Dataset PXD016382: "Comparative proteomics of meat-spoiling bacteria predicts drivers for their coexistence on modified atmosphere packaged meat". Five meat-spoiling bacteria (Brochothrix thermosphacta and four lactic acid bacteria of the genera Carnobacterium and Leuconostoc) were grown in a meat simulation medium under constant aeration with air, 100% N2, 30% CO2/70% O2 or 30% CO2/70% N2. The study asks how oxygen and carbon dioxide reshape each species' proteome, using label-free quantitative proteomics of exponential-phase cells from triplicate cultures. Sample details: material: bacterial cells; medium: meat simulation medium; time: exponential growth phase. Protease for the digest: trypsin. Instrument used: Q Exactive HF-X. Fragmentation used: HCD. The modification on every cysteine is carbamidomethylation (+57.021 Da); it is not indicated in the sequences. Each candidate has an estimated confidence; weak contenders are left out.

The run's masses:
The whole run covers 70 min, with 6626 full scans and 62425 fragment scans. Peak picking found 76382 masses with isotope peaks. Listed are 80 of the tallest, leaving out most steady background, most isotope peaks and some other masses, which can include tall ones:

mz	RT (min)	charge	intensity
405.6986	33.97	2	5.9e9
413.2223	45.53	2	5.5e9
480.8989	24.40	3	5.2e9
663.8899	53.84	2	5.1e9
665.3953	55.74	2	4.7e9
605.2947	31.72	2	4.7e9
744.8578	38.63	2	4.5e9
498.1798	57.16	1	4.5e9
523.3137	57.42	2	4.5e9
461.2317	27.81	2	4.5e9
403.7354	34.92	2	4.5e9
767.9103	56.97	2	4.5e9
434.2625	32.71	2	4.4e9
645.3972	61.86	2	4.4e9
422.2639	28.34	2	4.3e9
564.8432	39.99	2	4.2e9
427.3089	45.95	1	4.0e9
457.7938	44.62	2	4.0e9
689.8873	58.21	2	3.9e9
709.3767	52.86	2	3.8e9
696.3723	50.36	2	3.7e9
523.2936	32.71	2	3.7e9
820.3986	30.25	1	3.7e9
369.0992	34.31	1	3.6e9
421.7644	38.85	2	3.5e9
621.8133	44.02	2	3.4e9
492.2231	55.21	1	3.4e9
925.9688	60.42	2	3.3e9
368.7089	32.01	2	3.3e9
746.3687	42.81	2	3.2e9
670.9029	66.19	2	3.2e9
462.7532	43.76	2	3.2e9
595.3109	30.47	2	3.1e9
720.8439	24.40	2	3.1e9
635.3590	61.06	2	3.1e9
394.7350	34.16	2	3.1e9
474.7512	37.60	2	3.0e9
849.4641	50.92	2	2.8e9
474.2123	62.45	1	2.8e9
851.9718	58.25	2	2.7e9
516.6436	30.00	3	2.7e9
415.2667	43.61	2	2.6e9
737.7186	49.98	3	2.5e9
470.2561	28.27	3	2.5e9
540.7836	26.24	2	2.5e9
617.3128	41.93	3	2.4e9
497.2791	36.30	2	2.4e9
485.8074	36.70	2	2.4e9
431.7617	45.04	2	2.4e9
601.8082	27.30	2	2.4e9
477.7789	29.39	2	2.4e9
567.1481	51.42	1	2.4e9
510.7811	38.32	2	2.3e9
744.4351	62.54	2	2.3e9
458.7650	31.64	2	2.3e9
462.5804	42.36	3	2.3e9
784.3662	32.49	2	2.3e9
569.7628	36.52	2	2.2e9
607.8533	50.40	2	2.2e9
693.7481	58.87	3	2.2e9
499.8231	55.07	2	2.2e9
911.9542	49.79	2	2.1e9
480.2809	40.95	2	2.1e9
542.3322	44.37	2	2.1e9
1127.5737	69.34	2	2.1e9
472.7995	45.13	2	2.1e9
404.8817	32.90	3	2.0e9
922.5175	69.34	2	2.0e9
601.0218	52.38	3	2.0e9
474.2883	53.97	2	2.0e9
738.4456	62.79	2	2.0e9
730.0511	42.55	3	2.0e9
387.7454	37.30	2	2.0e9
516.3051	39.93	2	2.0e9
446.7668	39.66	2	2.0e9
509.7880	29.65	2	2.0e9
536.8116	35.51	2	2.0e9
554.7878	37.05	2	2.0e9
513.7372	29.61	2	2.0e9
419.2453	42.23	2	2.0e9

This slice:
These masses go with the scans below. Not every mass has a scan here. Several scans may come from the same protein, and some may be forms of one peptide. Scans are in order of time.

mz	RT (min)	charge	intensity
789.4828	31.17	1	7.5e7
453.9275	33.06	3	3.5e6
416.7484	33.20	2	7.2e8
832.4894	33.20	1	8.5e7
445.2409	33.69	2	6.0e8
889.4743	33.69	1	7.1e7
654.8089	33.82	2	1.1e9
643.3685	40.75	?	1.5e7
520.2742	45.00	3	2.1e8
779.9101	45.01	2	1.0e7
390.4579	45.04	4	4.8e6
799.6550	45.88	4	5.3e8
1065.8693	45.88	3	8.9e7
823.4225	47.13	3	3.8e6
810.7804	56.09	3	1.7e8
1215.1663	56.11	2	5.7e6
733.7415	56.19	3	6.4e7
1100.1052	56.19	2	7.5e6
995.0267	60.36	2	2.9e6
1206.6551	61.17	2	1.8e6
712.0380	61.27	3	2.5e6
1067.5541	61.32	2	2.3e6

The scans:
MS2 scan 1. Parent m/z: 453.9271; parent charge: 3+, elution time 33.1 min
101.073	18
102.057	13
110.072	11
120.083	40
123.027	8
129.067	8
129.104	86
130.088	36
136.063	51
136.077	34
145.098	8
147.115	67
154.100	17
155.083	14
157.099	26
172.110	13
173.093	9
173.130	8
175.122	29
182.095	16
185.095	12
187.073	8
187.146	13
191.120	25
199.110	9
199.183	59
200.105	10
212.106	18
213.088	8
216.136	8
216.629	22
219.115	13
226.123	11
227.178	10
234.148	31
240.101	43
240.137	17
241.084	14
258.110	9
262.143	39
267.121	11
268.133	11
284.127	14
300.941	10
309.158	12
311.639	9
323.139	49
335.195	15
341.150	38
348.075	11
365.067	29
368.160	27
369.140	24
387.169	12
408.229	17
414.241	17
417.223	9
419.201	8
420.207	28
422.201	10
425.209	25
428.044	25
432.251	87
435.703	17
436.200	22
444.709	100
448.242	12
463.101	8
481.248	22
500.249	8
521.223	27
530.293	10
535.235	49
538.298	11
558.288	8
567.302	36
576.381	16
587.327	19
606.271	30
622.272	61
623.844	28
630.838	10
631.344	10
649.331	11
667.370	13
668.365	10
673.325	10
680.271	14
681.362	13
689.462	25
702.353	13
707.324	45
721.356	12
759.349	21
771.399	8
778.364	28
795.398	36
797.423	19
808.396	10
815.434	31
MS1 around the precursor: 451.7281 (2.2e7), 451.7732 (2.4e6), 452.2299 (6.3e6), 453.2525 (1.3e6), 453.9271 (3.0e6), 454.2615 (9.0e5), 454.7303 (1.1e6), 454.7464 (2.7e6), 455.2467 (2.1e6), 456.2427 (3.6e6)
Identified fragments: y1 +K 147.115 | y2 +S 234.148 | y3 +T 335.195 | y4 +P 432.251 | y4^2 216.629 | y10^2 567.302 | y11^2 +I 623.844 | b2 +LI 227.178 | b7 815.434 | y1-H2O 129.104 | y1-NH3 130.088 | y2-H2O 216.136 | y4-H2O 414.241 | b7-H2O 797.423 | a2 199.183 | internal-DRN(deam) 387.169 | internal-IDRN(deam) 500.249
Match: LIDRN(deam)TTIPTSK (highly likely, 95%)

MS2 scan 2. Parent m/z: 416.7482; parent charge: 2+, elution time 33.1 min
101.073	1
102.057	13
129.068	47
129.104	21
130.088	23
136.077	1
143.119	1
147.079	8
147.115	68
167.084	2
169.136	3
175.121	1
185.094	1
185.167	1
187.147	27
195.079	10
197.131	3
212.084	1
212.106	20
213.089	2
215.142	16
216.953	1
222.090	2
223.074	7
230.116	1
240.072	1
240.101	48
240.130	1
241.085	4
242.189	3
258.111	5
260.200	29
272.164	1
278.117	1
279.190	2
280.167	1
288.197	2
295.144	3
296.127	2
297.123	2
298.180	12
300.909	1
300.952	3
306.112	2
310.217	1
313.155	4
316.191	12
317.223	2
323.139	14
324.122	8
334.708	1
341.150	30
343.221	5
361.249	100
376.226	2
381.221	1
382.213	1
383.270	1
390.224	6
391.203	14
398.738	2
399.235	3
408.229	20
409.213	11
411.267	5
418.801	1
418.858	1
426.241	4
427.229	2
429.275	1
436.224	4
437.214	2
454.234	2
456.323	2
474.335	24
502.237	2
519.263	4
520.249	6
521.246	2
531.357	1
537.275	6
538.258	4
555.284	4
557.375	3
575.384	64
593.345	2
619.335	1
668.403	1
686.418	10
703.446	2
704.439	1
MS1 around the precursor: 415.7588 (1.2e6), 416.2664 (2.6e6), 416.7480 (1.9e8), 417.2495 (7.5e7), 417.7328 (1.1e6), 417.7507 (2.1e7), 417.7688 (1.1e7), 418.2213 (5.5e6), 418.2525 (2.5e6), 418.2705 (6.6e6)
Identified fragments: y1 +K 147.115 | y2 +I 260.200 | y3 +T 361.249 | y4 +I 474.335 | y5 +T 575.384 | y5^2 288.197 | y6 +Q 703.446 | b2 +EQ 258.111 | y1-H2O 129.104 | y1-NH3 130.088 | y2-H2O 242.189 | y4-H2O 456.323 | y5-H2O 557.375 | y5-H2O^2 279.190 | y6-NH3 686.418 | y6-H2O^2 343.221 | b2-H2O 240.101 | b2-NH3 241.085 | b3-H2O 341.150 | b4-H2O 454.234 | b5-H2O 555.284 | a1 102.057 | a2 230.116 | internal-TI-CO 187.147 | internal-TI-H2O 197.131 | internal-TI 215.142 | internal-TIT-H2O 298.180 | internal-TIT 316.191 | internal-TITI 429.275 | immonium Q 101.073
Match: EQTITIK (highly likely, 95%)

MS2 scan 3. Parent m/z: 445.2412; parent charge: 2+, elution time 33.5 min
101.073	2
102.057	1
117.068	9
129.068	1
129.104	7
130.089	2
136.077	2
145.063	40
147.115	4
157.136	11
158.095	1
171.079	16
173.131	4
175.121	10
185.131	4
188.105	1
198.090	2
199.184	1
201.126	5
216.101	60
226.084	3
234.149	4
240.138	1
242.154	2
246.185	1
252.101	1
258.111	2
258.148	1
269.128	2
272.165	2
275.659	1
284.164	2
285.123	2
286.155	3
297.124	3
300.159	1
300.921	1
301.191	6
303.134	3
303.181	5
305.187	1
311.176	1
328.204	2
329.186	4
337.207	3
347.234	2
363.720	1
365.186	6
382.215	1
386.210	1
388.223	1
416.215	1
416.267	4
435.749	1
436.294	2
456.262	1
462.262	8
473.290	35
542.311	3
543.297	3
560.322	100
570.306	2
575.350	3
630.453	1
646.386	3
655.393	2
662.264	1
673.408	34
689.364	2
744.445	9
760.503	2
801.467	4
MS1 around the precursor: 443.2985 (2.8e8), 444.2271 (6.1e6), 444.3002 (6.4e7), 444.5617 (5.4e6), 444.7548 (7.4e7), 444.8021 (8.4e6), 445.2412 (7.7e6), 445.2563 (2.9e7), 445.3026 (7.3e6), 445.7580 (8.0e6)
Identified fragments: y1 +K 147.115 | y2 +S 234.149 | y3 +L 347.234 | y4 +D 462.262 | y5 +I 575.350 | y6 +A 646.386 | y1-H2O 129.104 | y1-NH3 130.089 | b2-H2O 226.084 | b3-H2O 297.124 | a1 102.057 | a2 216.101
Match: ENAIDLSK (almost certain, 99%)
Probably mixed in: SGALSGLQR [z=2] - b2 145.063 | y1 175.121 | y2 303.181 | b4 329.186 | y3 416.267 | y4 473.290 | y5 560.322 | y6 673.408 | y7 744.445 | y8 801.467

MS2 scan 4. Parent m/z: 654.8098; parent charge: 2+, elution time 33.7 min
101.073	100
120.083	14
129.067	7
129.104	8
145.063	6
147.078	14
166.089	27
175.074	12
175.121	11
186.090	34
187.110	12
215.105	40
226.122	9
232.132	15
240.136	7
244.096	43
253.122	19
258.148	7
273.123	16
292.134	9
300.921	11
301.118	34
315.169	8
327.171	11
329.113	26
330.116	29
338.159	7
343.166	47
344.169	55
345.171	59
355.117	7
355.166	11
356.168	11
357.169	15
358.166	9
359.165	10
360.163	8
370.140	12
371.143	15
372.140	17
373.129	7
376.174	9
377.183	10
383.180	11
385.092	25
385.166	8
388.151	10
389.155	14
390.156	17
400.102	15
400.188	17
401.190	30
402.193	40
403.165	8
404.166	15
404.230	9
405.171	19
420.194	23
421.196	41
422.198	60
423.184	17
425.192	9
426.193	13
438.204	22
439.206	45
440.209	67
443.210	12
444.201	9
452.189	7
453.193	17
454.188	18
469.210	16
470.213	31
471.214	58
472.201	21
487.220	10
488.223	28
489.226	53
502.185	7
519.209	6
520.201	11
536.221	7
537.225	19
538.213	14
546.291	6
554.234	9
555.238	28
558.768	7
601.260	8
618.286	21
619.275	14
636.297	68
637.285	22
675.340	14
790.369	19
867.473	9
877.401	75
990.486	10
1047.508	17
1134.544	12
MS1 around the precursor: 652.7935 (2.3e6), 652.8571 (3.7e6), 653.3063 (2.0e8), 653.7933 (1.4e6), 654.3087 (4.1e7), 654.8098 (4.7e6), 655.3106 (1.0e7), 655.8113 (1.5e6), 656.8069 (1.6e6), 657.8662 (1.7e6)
Identified fragments: y1 +R 175.121 | y4 +EIE 546.291 | y5 +E 675.340 | y6 +D 790.369 | y7 +S 877.401 | y7^2 439.206 | y8 +L 990.486 | y9 +G 1047.508 | y10 +S 1134.544 | b2 +SS 175.074 | y10-H2O^2 558.768 | b3-H2O 244.096 | b4-H2O 301.118 | a2 147.078
Match: SSSGLSDEEIER (almost certain, 99%)

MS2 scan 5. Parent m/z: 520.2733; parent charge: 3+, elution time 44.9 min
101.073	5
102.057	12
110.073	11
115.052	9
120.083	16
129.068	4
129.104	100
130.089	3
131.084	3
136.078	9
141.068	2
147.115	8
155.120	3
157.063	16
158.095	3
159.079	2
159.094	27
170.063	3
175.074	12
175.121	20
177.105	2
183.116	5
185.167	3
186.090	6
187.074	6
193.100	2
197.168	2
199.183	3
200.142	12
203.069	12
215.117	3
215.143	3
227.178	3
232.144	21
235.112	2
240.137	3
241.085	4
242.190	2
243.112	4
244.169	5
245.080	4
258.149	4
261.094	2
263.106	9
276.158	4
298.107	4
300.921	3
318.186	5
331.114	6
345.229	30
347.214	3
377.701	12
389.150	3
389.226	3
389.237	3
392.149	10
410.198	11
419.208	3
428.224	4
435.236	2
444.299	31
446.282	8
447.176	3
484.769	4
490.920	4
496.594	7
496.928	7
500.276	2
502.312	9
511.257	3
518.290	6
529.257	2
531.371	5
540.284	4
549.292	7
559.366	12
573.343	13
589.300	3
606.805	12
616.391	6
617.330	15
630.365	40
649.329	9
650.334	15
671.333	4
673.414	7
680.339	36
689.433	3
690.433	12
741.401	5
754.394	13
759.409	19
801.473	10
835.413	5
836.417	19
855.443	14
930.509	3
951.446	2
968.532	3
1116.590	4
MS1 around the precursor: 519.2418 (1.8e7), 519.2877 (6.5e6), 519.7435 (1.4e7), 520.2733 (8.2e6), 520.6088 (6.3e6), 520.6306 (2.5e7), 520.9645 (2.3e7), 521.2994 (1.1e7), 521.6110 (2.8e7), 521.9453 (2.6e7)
Identified fragments: y1 +R 175.121 | y5 617.330 | y6 +H 754.394 | y6^2 377.701 | y7 +T 855.443 | y7^2 428.224 | y8 +L 968.532 | y8^2 484.769 | y9^2 +E 549.292 | y10^2 +D 606.805 | y11^2 +F 680.339 | y12^3 +K 496.594 | b2 +AK 200.142 | b3 +F 347.214 | b9^2 529.257 | y1-NH3 158.095 | y9-H2O^2 540.284 | y11-H2O^2 671.333 | b2-NH3 183.116 | internal-FDE 392.149 | immonium E 102.057 | immonium H 110.073 | immonium F 120.083 | y12^3 isotope 496.928
Match: AKFDELTHDLVDR (almost certain, 99%)
Probably mixed in: KLGFIGGQEGEVIGR [z=3] - y2 232.144 | b2 242.190 | y3 345.229 | y4 444.299 | b4 446.282 | b5 559.366 | y5 573.343 | b6 616.391 | y6 630.365 | b7 673.414 | y7 759.409 | b8 801.473 | b11 1116.590

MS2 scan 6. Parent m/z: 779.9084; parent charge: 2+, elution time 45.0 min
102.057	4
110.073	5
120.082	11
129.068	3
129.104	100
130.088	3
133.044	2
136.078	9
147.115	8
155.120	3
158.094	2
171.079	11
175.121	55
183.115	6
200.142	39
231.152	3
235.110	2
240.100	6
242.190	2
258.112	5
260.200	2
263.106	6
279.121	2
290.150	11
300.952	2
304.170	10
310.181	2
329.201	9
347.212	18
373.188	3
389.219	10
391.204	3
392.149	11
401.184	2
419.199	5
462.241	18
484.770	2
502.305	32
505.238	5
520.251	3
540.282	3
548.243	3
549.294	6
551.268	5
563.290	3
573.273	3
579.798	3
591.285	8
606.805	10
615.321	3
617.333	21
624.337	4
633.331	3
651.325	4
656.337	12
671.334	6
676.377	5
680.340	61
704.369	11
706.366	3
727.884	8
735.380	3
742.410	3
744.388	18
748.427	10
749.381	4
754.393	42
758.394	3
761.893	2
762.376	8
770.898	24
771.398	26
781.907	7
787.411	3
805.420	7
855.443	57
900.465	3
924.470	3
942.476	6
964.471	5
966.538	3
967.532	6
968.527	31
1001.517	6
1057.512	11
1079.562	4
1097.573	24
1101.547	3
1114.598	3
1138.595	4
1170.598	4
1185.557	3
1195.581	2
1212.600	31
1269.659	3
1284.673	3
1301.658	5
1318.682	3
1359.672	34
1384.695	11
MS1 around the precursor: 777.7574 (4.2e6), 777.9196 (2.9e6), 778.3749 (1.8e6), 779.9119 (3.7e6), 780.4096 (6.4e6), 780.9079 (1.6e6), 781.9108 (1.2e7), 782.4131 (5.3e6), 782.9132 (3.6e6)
The same neutral mass as scan 5, at another charge and at about the same time. The peaks in common include that scan's y5, y6, y7, y8, y8^2, y9^2, y10^2 and y11^2.
Identified fragments: y1 +R 175.121 | y2 +D 290.150 | y3 +V 389.219 | y4 +L 502.305 | y5 +D 617.333 | y6 +H 754.393 | y7 +T 855.443 | y8 +L 968.527 | y8^2 484.770 | y9 +E 1097.573 | y9^2 549.294 | y10 +D 1212.600 | y10^2 606.805 | y11 +F 1359.672 | y11^2 680.340 | y12^2 +K 744.388 | b2 +AK 200.142 | b3 +F 347.212 | b4 +D 462.241 | b5 +E 591.285 | b6 +L 704.369 | b7 +T 805.420 | b8 +H 942.476 | b9 +D 1057.512 | b10 +L 1170.598 | b11 +V 1269.659 | b12 +D 1384.695 | y1-NH3 158.094 | y9-H2O 1079.562 | y9-H2O^2 540.282 | y10-NH3 1195.581 | y11-H2O^2 671.334 | y12-H2O^2 735.380 | b2-NH3 183.115 | b3-H2O 329.201 | b5-H2O 573.273 | b7-H2O 787.411 | b8-H2O 924.470 | b9-H2O^2 520.251 | a5 563.290 | a6 676.377 | prec-H2O^2 770.898 | prec-NH3^2 771.398 | internal-FD-CO 235.110 | internal-FD 263.106 | internal-KFD 391.204 | internal-FDE 392.149 | internal-FDEL 505.238 | immonium E 102.057 | immonium H 110.073 | immonium F 120.082
Match: AKFDELTHDLVDR (almost certain, 99%)

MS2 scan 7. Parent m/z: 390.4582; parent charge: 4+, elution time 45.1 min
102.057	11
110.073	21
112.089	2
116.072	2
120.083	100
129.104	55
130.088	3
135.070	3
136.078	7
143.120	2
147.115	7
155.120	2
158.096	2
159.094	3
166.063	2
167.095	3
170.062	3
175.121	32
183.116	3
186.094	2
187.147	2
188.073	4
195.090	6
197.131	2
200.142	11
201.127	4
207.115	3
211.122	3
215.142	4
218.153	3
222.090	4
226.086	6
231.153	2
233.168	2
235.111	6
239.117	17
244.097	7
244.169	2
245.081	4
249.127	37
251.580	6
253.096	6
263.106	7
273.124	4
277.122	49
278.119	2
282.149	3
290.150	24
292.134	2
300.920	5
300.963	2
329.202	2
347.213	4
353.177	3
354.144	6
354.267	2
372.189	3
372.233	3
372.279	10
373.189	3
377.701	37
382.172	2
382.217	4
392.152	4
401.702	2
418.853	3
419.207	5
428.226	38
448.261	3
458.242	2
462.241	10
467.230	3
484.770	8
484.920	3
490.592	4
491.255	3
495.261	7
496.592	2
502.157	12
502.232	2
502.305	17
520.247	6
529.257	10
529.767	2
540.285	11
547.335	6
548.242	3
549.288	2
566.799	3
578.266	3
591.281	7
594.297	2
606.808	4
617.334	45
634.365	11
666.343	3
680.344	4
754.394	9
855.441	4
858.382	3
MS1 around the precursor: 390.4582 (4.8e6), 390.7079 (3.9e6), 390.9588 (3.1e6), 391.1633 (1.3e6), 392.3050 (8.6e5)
Same neutral mass as scan 6, in a different charge state and at about the same time. The peaks in common include that scan's y4, y5, y6, y7, y8^2, y9^2, y10^2 and y11^2.
Identified fragments: y1 +R 175.121 | y2 +D 290.150 | y4 +LV 502.305 | y5 +D 617.334 | y6 +H 754.394 | y6^2 377.701 | y7 +T 855.441 | y7^2 428.226 | y8^2 +L 484.770 | y9^2 +E 549.288 | y10^2 +D 606.808 | y11^2 +F 680.344 | y12^3 +K 496.592 | b2 +AK 200.142 | b3 +F 347.213 | b4 +D 462.241 | b5 +E 591.281 | b9^2 529.257 | b9^3 353.177 | y1-NH3 158.096 | y2-NH3 273.124 | y3-NH3 372.189 | y9-H2O^2 540.285 | b2-NH3 183.116 | b3-H2O 329.202 | internal-LT-CO 187.147 | internal-LT-H2O 197.131 | internal-TH-CO 211.122 | internal-LT 215.142 | internal-FD-CO 235.111 | internal-TH 239.117 | internal-DE 245.081 | internal-HD 253.096 | internal-FD 263.106 | internal-THD 354.144 | internal-FDE 392.152 | internal-LTHD 467.230 | internal-KFDE 520.247 | immonium E 102.057 | immonium H 110.073 | immonium R-NH3 112.089 | immonium F 120.083
Match: AKFDELTHDLVDR (almost certain, 99%)

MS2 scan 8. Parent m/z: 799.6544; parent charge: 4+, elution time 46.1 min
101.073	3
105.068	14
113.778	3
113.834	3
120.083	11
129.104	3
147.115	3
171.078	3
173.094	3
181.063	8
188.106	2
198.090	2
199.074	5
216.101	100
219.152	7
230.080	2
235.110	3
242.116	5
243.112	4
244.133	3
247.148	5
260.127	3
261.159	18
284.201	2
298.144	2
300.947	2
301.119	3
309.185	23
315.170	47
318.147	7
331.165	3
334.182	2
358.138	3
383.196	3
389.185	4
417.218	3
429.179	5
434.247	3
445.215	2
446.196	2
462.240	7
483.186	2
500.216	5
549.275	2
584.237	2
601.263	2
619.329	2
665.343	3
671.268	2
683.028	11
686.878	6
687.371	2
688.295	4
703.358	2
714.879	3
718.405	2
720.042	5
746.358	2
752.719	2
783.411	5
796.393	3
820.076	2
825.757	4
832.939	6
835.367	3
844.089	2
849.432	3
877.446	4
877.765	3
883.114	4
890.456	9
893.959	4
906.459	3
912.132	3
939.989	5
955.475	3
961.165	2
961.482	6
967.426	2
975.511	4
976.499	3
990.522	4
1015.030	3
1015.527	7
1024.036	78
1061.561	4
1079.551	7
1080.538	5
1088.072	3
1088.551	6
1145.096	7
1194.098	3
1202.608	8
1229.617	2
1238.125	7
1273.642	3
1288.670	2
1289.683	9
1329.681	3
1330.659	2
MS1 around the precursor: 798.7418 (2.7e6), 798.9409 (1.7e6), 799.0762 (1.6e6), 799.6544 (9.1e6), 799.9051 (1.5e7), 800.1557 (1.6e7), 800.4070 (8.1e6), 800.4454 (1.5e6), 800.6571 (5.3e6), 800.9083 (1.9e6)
Identified fragments: y1 +K 147.115 | y2 +N 261.159 | y7 746.358 | y12 1329.681 | y12^2 665.343 | y13^2 +V 714.879 | y14^2 +H 783.411 | y15^2 +V 832.939 | y16^2 +D 890.456 | y17^2 +V 939.989 | y18^2 +A 975.511 | y19^2 +P 1024.036 | y19^3 683.028 | y20^2 +Q 1088.072 | y21^2 +N 1145.096 | y22^2 +D 1202.608 | y23^2 +A 1238.125 | y23^3 825.757 | y24^2 +A 1273.642 | y24^3 849.432 | y25^3 +T 883.114 | y26^3 +S 912.132 | b2 +SQ 216.101 | b3 +V 315.170 | b4 +F 462.240 | b5 +S 549.275 | y1-H2O 129.104 | y2-NH3 244.133 | y19-H2O^2 1015.030 | y19-NH3^2 1015.527 | y20-NH3^2 1079.551 | y22-NH3^2 1194.098 | y23-NH3^2 1229.617 | b2-H2O 198.090 | b2-NH3 199.074 | b3-NH3 298.144 | b4-NH3 445.215 | b7-H2O 703.358 | b25-H2O^2 1330.659 | a2 188.106 | a4 434.247 | internal-TA 173.094 | internal-VF-CO 219.152 | internal-DN 230.080 | internal-FS 235.110 | internal-STA-H2O 242.116 | internal-NQ 243.112 | internal-VF 247.148 | internal-STA 260.127 | internal-ADN 301.119 | internal-STAA 331.165 | internal-VFS 334.182 | internal-PAVD 383.196 | internal-ADNQ 429.179 | internal-PAVDVH 619.329 | immonium Q 101.073 | immonium F 120.083
Match: SQVFSTAADNQPAVDVHVLQGERPMAADNK (almost certain, 99%)

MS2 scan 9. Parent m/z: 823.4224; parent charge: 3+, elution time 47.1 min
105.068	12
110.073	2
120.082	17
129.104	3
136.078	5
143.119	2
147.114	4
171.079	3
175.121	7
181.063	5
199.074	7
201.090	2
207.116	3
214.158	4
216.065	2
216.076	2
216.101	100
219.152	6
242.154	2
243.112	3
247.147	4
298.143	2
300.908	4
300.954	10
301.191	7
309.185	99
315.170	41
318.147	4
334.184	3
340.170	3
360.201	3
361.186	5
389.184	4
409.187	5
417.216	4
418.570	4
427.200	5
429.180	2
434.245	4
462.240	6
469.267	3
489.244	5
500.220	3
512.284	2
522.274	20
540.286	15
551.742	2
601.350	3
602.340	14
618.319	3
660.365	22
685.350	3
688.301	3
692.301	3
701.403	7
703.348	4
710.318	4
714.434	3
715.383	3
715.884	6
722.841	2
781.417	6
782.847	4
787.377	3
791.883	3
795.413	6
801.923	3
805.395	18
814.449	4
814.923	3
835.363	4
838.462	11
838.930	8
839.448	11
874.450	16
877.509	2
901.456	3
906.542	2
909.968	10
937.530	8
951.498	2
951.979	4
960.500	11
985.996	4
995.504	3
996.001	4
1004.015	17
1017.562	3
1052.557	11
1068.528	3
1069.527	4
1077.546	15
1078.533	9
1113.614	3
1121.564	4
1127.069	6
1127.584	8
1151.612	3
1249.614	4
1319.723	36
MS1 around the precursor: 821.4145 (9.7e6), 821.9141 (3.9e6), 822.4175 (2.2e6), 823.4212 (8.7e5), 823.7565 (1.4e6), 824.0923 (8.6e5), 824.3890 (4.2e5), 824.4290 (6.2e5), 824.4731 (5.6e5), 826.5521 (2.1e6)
Relative to scan 8, the neutral mass is about 727.34 Da lighter. The peaks in common include that scan's b2, b3 and b4. Moved by the same mass, divided by the ion's charge: scan 8's y15^2 to 469.267 (y8^2 here), y19^2 to 660.365 (y12^2 here), y21^2 to 781.417 (y14^2 here), y22^2 to 838.930 (y15^2 here), y23^2 to 874.450 (y16^2 here).
Identified fragments: y1 +R 175.121 | y3 +GE 361.186 | y4 +Q 489.244 | y6 +VL 701.403 | y7 +H 838.462 | y8 +V 937.530 | y8^2 469.267 | y9 +D 1052.557 | y12 +PAV 1319.723 | y12^2 660.365 | y14^2 +NQ 781.417 | y15^2 +D 838.930 | y16^2 +A 874.450 | y17^2 +A 909.968 | y18^2 +T 960.500 | y19^2 +S 1004.015 | y20^2 +F 1077.546 | b2 +SQ 216.101 | b3 +V 315.170 | b4 +F 462.240 | y13-H2O^2 715.383 | y13-NH3^2 715.884 | y17-NH3^2 901.456 | y18-NH3^2 951.979 | y19-NH3^2 995.504 | b2-NH3 199.074 | b3-NH3 298.143 | b7-H2O 703.348 | a4 434.245 | internal-LQ-CO 214.158 | internal-VF-CO 219.152 | internal-LQ 242.154 | internal-NQ 243.112 | internal-VF 247.147 | internal-ADNQ 429.180 | immonium H 110.073 | immonium F 120.082 | y19-NH3^2 isotope 996.001
Match: SQVFSTAADNQPAVDVHVLQGER (almost certain, 99%)

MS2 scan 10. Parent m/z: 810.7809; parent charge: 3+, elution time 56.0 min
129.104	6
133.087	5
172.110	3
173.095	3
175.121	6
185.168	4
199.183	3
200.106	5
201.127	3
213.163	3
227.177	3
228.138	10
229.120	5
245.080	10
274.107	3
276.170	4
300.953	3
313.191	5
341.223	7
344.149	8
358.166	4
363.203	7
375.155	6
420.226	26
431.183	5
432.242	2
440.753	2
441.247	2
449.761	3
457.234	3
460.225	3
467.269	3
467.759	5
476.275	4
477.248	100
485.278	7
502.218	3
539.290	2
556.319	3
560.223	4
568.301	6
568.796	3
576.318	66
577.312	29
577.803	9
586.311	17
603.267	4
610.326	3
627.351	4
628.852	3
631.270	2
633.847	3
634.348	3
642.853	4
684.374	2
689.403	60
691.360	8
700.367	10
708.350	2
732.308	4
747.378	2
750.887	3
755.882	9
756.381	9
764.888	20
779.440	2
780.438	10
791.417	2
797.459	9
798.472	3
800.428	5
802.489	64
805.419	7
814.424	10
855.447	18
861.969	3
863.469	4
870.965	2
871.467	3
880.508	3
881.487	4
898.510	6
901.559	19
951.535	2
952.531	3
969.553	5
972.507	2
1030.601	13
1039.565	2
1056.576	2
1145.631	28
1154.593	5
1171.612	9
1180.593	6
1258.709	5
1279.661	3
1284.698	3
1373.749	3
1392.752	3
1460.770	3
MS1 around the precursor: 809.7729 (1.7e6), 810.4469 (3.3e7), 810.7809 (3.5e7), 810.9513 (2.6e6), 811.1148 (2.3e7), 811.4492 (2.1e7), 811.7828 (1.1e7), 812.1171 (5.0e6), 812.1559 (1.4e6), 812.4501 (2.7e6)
Identified fragments: y1 +R 175.121 | y2 +T 276.170 | y3 +S 363.203 | y4 +G 420.226 | y5 +G 477.248 | y6 +V 576.318 | y7 +L 689.403 | y8 +I 802.489 | y9 +V 901.559 | y10 +E 1030.601 | y11 +D 1145.631 | y12 +I 1258.709 | y13 +D 1373.749 | y14 +S 1460.770 | b2 +QA 200.106 | b3 +L 313.191 | b5 +KD 556.319 | b6 +A 627.351 | b7 +G 684.374 | b8 +L 797.459 | b9 +T 898.510 | b9^2 449.761 | b10 +A 969.553 | b10^2 485.278 | b11 +S 1056.576 | b12 +D 1171.612 | b12^2 586.311 | b13 +I 1284.698 | b13^2 642.853 | b14^2 +D 700.367 | b15^2 +E 764.888 | b16^2 +V 814.424 | b17^2 +I 870.965 | y5-NH3 460.225 | b5-NH3 539.290 | b6-NH3 610.326 | b8-NH3 780.438 | b9-H2O 880.508 | b9-NH3 881.487 | b9-H2O^2 440.753 | b9-NH3^2 441.247 | b10-H2O 951.535 | b10-NH3 952.531 | b10-H2O^2 476.275 | b11-NH3 1039.565 | b12-NH3 1154.593 | b13-H2O^2 633.847 | b14-H2O^2 691.360 | b15-H2O^2 755.882 | b15-NH3^2 756.381 | b16-H2O^2 805.419 | b17-H2O^2 861.969 | a2 172.110 | internal-TA 173.095 | internal-VI-CO 185.168 | internal-IL-CO 199.183 | internal-DI-CO 201.127 | internal-VI 213.163 | internal-IL 227.177 | internal-DI 229.120 | internal-DE 245.080 | internal-ASD 274.107 | internal-DID 344.149 | internal-IDE 358.166 | internal-TASD 375.155 | internal-SDID 431.183 | internal-IDEV 457.234 | b13-H2O^2 isotope 634.348 | b17^2 isotope 871.467
Match: QALKDAGLTASDIDEVILVGGSTR at M+1 (almost certain, 99%)

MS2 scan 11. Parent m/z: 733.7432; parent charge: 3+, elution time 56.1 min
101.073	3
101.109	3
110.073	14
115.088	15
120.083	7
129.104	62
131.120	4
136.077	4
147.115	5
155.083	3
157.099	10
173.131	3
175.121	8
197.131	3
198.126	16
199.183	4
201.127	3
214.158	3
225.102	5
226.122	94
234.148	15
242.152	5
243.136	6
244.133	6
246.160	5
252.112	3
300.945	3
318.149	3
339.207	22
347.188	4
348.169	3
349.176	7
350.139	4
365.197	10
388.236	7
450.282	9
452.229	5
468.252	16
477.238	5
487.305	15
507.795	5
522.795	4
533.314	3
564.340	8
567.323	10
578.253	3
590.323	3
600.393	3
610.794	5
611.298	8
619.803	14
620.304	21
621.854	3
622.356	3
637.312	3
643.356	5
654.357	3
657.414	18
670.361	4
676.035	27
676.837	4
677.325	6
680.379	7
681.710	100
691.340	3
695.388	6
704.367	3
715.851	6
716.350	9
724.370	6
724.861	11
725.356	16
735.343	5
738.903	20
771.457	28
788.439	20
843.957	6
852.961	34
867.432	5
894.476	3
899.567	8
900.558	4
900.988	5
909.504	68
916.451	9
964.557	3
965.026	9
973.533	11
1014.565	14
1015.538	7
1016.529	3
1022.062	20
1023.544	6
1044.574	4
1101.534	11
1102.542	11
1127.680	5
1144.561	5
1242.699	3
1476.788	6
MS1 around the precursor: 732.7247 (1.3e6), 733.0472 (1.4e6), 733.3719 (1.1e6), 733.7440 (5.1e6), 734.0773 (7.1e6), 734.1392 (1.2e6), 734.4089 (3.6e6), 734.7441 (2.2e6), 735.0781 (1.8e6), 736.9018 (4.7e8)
Identified fragments: y1 +R 175.121 | y3 +NV 388.236 | y4 +V 487.305 | y5 +I 600.393 | y6 +G 657.414 | y7 +N 771.457 | y8^2 +K 450.282 | y9^2 +D 507.795 | y10 +I 1127.680 | y10^2 564.340 | y11 +D 1242.699 | y11^2 621.854 | y12^2 +F 695.388 | y13 +S 1476.788 | y13^2 738.903 | y14^2 +V 788.439 | y15^2 +E 852.961 | y16^2 +I 909.504 | y17^2 +Q 973.533 | y18^2 +P 1022.062 | y18^3 681.710 | b2 +GV 157.099 | y15-H2O^2 843.957 | y16-NH3^2 900.988 | y17-NH3^2 965.026 | a2 129.104 | internal-PQI 339.207 | internal-SFD 350.139 | internal-PQIE 468.252 | internal-PQIEV 567.323 | internal-PQIEVS 654.357 | immonium Q 101.073 | immonium K 101.109 | immonium F 120.083 | y11^2 isotope 622.356
Match: GVPQIEVSFDIDKNGIVNVR (almost certain, 99%)

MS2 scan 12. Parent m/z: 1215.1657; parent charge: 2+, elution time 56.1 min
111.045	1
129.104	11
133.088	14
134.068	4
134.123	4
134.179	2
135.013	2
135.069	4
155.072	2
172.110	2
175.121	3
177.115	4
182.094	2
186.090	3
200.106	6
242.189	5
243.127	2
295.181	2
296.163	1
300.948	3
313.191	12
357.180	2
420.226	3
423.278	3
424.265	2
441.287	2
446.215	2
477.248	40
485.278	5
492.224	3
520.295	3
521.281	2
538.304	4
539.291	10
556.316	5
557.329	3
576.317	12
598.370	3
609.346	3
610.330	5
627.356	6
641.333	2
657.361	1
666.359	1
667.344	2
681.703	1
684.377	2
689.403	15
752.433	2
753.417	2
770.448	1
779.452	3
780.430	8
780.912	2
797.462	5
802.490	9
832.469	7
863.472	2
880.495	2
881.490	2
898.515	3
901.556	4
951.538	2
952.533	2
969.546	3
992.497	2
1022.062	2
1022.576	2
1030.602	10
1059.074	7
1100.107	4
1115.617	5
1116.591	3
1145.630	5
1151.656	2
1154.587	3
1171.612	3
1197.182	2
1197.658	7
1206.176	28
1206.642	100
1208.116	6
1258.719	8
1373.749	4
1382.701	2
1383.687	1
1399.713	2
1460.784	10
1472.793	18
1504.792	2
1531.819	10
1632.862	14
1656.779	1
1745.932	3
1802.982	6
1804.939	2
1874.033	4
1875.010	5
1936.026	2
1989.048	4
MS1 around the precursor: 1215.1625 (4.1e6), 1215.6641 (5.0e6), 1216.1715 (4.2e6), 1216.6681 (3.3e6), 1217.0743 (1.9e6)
Identified fragments: y1 +R 175.121 | y4 +GST 420.226 | y5 +G 477.248 | y6 +V 576.317 | y7 +L 689.403 | y8 +I 802.490 | y9 +V 901.556 | y10 +E 1030.602 | y11 +D 1145.630 | y12 +I 1258.719 | y13 +D 1373.749 | y14 +S 1460.784 | y15 +A 1531.819 | y16 +T 1632.862 | y17 +L 1745.932 | y18 +G 1802.982 | y20 +DA 1989.048 | y21^2 +K 1059.074 | y22^2 +L 1115.617 | b2 +QA 200.106 | b3 +L 313.191 | b4 +K 441.287 | b5 +D 556.316 | b6 +A 627.356 | b7 +G 684.377 | b8 +L 797.462 | b9 +T 898.515 | b10 +A 969.546 | b12 +SD 1171.612 | b14 +ID 1399.713 | b2-H2O 182.094 | b3-H2O 295.181 | b3-NH3 296.163 | b4-H2O 423.278 | b4-NH3 424.265 | b5-H2O 538.304 | b5-NH3 539.291 | b6-H2O 609.346 | b6-NH3 610.330 | b7-H2O 666.359 | b7-NH3 667.344 | b8-H2O 779.452 | b8-NH3 780.430 | b9-H2O 880.495 | b9-NH3 881.490 | b10-H2O 951.538 | b10-NH3 952.533 | b12-NH3 1154.587 | b14-NH3 1382.701 | a2 172.110 | prec-NH3^2 1206.642 | internal-LK 242.189 | internal-DAGL 357.180
Match: QALKDAGLTASDIDEVILVGGSTR (almost certain, 99%)

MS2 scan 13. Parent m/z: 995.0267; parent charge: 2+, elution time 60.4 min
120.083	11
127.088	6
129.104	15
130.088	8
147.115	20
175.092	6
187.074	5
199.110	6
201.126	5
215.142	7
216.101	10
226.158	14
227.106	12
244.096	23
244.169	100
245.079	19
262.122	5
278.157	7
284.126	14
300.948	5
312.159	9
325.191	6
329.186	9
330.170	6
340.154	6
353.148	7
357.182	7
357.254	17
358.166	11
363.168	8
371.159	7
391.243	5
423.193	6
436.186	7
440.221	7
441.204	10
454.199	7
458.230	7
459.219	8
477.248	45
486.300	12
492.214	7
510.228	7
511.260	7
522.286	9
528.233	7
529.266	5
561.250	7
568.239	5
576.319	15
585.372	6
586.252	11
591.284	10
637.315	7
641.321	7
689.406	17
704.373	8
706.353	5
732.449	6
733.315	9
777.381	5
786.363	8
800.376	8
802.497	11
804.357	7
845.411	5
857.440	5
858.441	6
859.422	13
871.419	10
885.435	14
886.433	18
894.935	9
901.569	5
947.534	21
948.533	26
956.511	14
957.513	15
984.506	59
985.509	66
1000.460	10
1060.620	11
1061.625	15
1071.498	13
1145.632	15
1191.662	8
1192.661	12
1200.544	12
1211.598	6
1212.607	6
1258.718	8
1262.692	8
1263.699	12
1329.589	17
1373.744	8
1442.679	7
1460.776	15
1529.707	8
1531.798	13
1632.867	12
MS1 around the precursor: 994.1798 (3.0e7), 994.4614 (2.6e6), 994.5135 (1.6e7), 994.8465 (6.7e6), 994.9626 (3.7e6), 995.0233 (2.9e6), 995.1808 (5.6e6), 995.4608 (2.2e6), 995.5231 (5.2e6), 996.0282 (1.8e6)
Compared with scan 12, this peptide measures about 440.28 Da lighter. Shared peaks include scan 12's y5, y6, y7, y11, y12, y13, y14 and y16. Shifted by that mass: that scan's b6 to 187.074 (b2 here), b7 to 244.096 (b3 here), b8 to 357.182 (b4 here), b9 to 458.230 (b5 here), b10 to 529.266 (b6 here).
Identified fragments: y5 477.248 | y6 +V 576.319 | y7 +L 689.406 | y11 1145.632 | y12 +I 1258.718 | y13 +D 1373.744 | y14 +S 1460.776 | y16 +TA 1632.867 | b2 +DA 187.074 | b3 +G 244.096 | b4 +L 357.182 | b5 +T 458.230 | b6 +A 529.266 | b5-H2O 440.221 | b6-H2O 511.260 | a3 216.101 | a4 329.186
Match: DAGLTASDIDEVILVGGSTR (almost certain, 99%)
Probably mixed in: EDLTSLEEAEAYDMLMK [z=2] - y1 147.115 | b2 245.079 | y2 278.157 | b3 358.166 | y3 391.243 | y4 522.286 | y5 637.315 | y6 800.376 | y7 871.419 | y8 1000.460 | y9 1071.498 | y10 1200.544 | y11 1329.589 | y12 1442.679 | y13 1529.707

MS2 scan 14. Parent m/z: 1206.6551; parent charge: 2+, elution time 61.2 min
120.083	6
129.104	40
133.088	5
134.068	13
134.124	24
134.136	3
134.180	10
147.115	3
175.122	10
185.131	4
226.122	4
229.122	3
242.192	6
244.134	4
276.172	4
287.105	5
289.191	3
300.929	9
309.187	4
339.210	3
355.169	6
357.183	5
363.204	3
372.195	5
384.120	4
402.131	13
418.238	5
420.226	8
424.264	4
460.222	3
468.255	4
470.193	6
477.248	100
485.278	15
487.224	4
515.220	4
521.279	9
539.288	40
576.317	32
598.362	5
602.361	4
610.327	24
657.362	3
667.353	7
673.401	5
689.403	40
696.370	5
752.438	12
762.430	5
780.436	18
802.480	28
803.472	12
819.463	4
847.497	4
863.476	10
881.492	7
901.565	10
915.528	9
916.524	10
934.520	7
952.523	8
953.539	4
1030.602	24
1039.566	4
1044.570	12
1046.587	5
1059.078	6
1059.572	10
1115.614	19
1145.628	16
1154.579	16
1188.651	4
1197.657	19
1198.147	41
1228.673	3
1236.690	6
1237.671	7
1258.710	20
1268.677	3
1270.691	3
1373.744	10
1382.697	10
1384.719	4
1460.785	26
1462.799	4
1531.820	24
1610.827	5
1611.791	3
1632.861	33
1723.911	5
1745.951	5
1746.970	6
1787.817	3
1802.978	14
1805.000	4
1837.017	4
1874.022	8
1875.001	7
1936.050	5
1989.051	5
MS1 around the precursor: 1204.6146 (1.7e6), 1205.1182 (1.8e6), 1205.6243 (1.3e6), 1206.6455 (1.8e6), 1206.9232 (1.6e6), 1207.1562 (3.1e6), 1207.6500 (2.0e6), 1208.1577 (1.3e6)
Compared with scan 12, this peptide measures about 17.02 Da lighter. Shared peaks include scan 12's y14, y15, y16, y17, y18, y20, y21^2 and y22^2. Moved by the same mass: scan 12's b4 to 424.264, b5 to 539.288, b6 to 610.327, b7 to 667.353, b8 to 780.436.
Identified fragments: y1 +R 175.122 | y2 +T 276.172 | y3 +S 363.204 | y4 +G 420.226 | y5 +G 477.248 | y6 +V 576.317 | y7 +L 689.403 | y8 +I 802.480 | y9 +V 901.565 | y10 +E 1030.602 | y11 +D 1145.628 | y12 +I 1258.710 | y13 +D 1373.744 | y14 +S 1460.785 | y15 +A 1531.820 | y16 +T 1632.861 | y17 +L 1745.951 | y18 +G 1802.978 | y19 +A 1874.022 | y20 +D 1989.051 | y21^2 +K 1059.078 | y22^2 +L 1115.614 | b4 424.264 | b5 +D 539.288 | b6 +A 610.327 | b7 +G 667.353 | b8 +L 780.436 | b9 +T 881.492 | b10 +A 952.523 | b11 +S 1039.566 | b12 +D 1154.579 | b14 +ID 1382.697 | b16 +EV 1610.827 | b17 +I 1723.911 | b19 +LV 1936.050 | y5-NH3 460.222 | b5-H2O 521.279 | b8-H2O 762.430 | b9-H2O 863.476 | b10-H2O 934.520 | a8 752.438 | prec-H2O^2 1197.657 | prec-NH3^2 1198.147 | internal-AL 185.131 | internal-DI 229.122 | internal-KD 244.134 | internal-DAGL 357.183 | internal-KDAG 372.195 | y21^2 isotope 1059.572
Match: (pyro)-QALKDAGLTASDIDEVILVGGSTR (almost certain, 99%)

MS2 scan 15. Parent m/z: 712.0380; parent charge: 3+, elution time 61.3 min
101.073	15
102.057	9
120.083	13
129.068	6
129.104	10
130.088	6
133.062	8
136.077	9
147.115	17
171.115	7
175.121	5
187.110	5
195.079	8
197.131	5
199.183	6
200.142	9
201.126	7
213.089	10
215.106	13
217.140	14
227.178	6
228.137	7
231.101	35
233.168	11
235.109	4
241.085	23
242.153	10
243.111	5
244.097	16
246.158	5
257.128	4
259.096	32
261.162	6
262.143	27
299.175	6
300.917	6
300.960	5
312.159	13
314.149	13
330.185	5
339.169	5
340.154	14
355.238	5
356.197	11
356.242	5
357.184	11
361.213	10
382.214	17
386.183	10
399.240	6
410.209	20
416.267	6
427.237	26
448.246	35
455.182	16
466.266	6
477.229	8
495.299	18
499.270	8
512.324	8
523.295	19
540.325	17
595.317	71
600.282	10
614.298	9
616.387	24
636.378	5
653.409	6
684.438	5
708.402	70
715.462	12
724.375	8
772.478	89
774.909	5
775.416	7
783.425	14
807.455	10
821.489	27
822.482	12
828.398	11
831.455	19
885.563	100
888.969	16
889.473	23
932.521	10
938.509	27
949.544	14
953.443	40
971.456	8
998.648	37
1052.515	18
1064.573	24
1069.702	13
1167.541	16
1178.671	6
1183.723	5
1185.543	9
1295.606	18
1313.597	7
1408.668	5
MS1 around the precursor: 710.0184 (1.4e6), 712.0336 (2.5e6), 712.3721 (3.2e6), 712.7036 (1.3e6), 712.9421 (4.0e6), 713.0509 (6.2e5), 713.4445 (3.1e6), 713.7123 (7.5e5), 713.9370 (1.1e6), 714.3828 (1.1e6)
Identified fragments: y1 +K 147.115 | y2 +D 262.143 | y3 +V 361.213 | y4 +S 448.246 | y5 +F 595.317 | y6 +L 708.402 | y7 +L 821.489 | y8 +Q 949.544 | y9 +D 1064.573 | y13^2 774.909 | y14^2 +L 831.455 | y15^2 +D 888.969 | y16^2 +V 938.509 | b2 +EE 259.096 | b8 971.456 | b10 +VD 1185.543 | y1-H2O 129.104 | y1-NH3 130.088 | y8-NH3 932.521 | y8-H2O^2 466.266 | b2-H2O 241.085 | b3-H2O 340.154 | b4-H2O 455.182 | b6-H2O 724.375 | b8-H2O 953.443 | b8-H2O^2 477.229 | b9-H2O 1052.515 | b10-H2O 1167.541 | b11-H2O 1295.606 | a1 102.057 | a2 231.101 | internal-SV 187.110 | internal-LL-CO 199.183 | internal-VD 215.106 | internal-LL 227.178 | internal-LF-CO 233.168 | internal-FS 235.109 | internal-DQ 244.097 | internal-LF 261.162 | internal-QLL 355.238 | internal-DQL 357.184 | internal-RND 386.183 | internal-DLRN 499.270 | immonium Q 101.073 | immonium F 120.083 | y13^2 isotope 775.416 | y15^2 isotope 889.473
Match: EEVDLRNDVDQLLFSVDK (almost certain, 99%)
Probably mixed in: LGANAILGVSIAVAR [z=2] - b2 171.115 | y1 175.121 | b3 242.153 | y2 246.158 | b4 356.197 | y4 416.267 | b5 427.237 | y6 616.387 | b7 653.409 | y8 772.478 | y9 885.563 | y10 998.648 | y12 1183.723

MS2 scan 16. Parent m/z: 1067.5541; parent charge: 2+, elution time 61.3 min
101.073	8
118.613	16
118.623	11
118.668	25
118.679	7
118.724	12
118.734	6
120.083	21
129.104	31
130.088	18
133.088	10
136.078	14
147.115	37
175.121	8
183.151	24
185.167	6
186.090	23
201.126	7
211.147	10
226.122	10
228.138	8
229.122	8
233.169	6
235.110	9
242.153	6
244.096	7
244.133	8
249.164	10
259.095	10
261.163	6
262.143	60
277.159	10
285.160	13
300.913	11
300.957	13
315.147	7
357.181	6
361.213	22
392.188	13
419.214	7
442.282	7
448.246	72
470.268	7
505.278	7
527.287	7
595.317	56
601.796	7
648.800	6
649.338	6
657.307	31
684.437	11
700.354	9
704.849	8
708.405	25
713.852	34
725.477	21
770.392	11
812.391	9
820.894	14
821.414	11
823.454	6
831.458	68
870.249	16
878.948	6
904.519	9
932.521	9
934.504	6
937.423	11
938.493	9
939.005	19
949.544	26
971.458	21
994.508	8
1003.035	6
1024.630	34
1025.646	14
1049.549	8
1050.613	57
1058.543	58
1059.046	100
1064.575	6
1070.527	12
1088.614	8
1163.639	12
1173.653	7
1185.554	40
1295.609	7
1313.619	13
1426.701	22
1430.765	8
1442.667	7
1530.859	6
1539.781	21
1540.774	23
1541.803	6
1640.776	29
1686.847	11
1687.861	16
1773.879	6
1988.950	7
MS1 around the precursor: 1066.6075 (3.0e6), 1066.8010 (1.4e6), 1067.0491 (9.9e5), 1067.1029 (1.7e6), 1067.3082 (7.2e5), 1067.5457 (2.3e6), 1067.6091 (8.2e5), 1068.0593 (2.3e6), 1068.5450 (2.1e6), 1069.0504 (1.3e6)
The same neutral mass as scan 15, in a different charge state and at about the same time. Recurring here: scan 15's y3, y4, y5, y6, y8, y9, y14^2 and y16^2.
Identified fragments: y1 +K 147.115 | y2 +D 262.143 | y3 +V 361.213 | y4 +S 448.246 | y5 +F 595.317 | y6 +L 708.405 | y8 +QL 949.544 | y9 +D 1064.575 | y10 +V 1163.639 | y14^2 831.458 | y16^2 +VD 938.493 | y17^2 +E 1003.035 | b2 +EE 259.095 | b8 971.458 | b9 +V 1070.527 | b10 +D 1185.554 | b11 +Q 1313.619 | b11^2 657.307 | b12 +L 1426.701 | b12^2 713.852 | b13 +L 1539.781 | b13^2 770.392 | b14 +F 1686.847 | b15 +S 1773.879 | y1-H2O 129.104 | y1-NH3 130.088 | y2-H2O 244.133 | y8-NH3 932.521 | y17-NH3^2 994.508 | b11-H2O 1295.609 | b11-NH3^2 648.800 | b12-H2O^2 704.849 | prec-H2O^2 1058.543 | prec-NH3^2 1059.046 | internal-EV-CO 201.126 | internal-EV 229.122 | internal-LF-CO 233.169 | internal-FS 235.110 | internal-QL 242.153 | internal-DQ 244.096 | internal-LF 261.163 | internal-DQL 357.181 | internal-DQLL 470.268 | immonium Q 101.073 | immonium F 120.083 | b13 isotope 1540.774 | b14 isotope 1687.861
Match: EEVDLRNDVDQLLFSVDK (almost certain, 99%)

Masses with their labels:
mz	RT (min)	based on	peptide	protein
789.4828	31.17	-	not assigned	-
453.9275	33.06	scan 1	LIDRN(deam)TTIPTSK	dnaK
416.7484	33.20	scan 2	EQTITIK	dnaK
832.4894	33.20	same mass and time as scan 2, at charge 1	EQTITIK	dnaK
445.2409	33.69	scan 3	ENAIDLSK	dnaK
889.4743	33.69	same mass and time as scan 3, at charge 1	ENAIDLSK	dnaK
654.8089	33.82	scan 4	SSSGLSDEEIER	dnaK
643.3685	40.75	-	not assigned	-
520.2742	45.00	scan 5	AKFDELTHDLVDR	dnaK
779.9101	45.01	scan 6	AKFDELTHDLVDR	dnaK
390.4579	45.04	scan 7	AKFDELTHDLVDR	dnaK
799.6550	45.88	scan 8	SQVFSTAADNQPAVDVHVLQGERPMAADNK	dnaK
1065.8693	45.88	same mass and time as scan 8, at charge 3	SQVFSTAADNQPAVDVHVLQGERPMAADNK	dnaK
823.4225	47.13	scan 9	SQVFSTAADNQPAVDVHVLQGER	dnaK
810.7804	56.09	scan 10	QALKDAGLTASDIDEVILVGGSTR at M+1	dnaK
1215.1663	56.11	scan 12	QALKDAGLTASDIDEVILVGGSTR	dnaK
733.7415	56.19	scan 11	GVPQIEVSFDIDKNGIVNVR	dnaK
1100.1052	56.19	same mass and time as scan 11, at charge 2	GVPQIEVSFDIDKNGIVNVR	dnaK
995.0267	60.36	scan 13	DAGLTASDIDEVILVGGSTR	dnaK
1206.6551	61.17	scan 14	(pyro)-QALKDAGLTASDIDEVILVGGSTR	dnaK
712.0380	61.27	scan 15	EEVDLRNDVDQLLFSVDK	dnaK
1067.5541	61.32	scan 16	EEVDLRNDVDQLLFSVDK	dnaK

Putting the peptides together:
- Scans 1, 2, 3, 4, 5, 6, 7, 8, 9, 10, 11, 12, 13, 14, 15 and 16: 11 peptides of Chaperone protein DnaK (dnaK, A0AAW9JWT8). These scans cover residues 218-225, 274-286, 293-316, 382-423, 439-458, 467-485 and 502-519 of its 610 residues.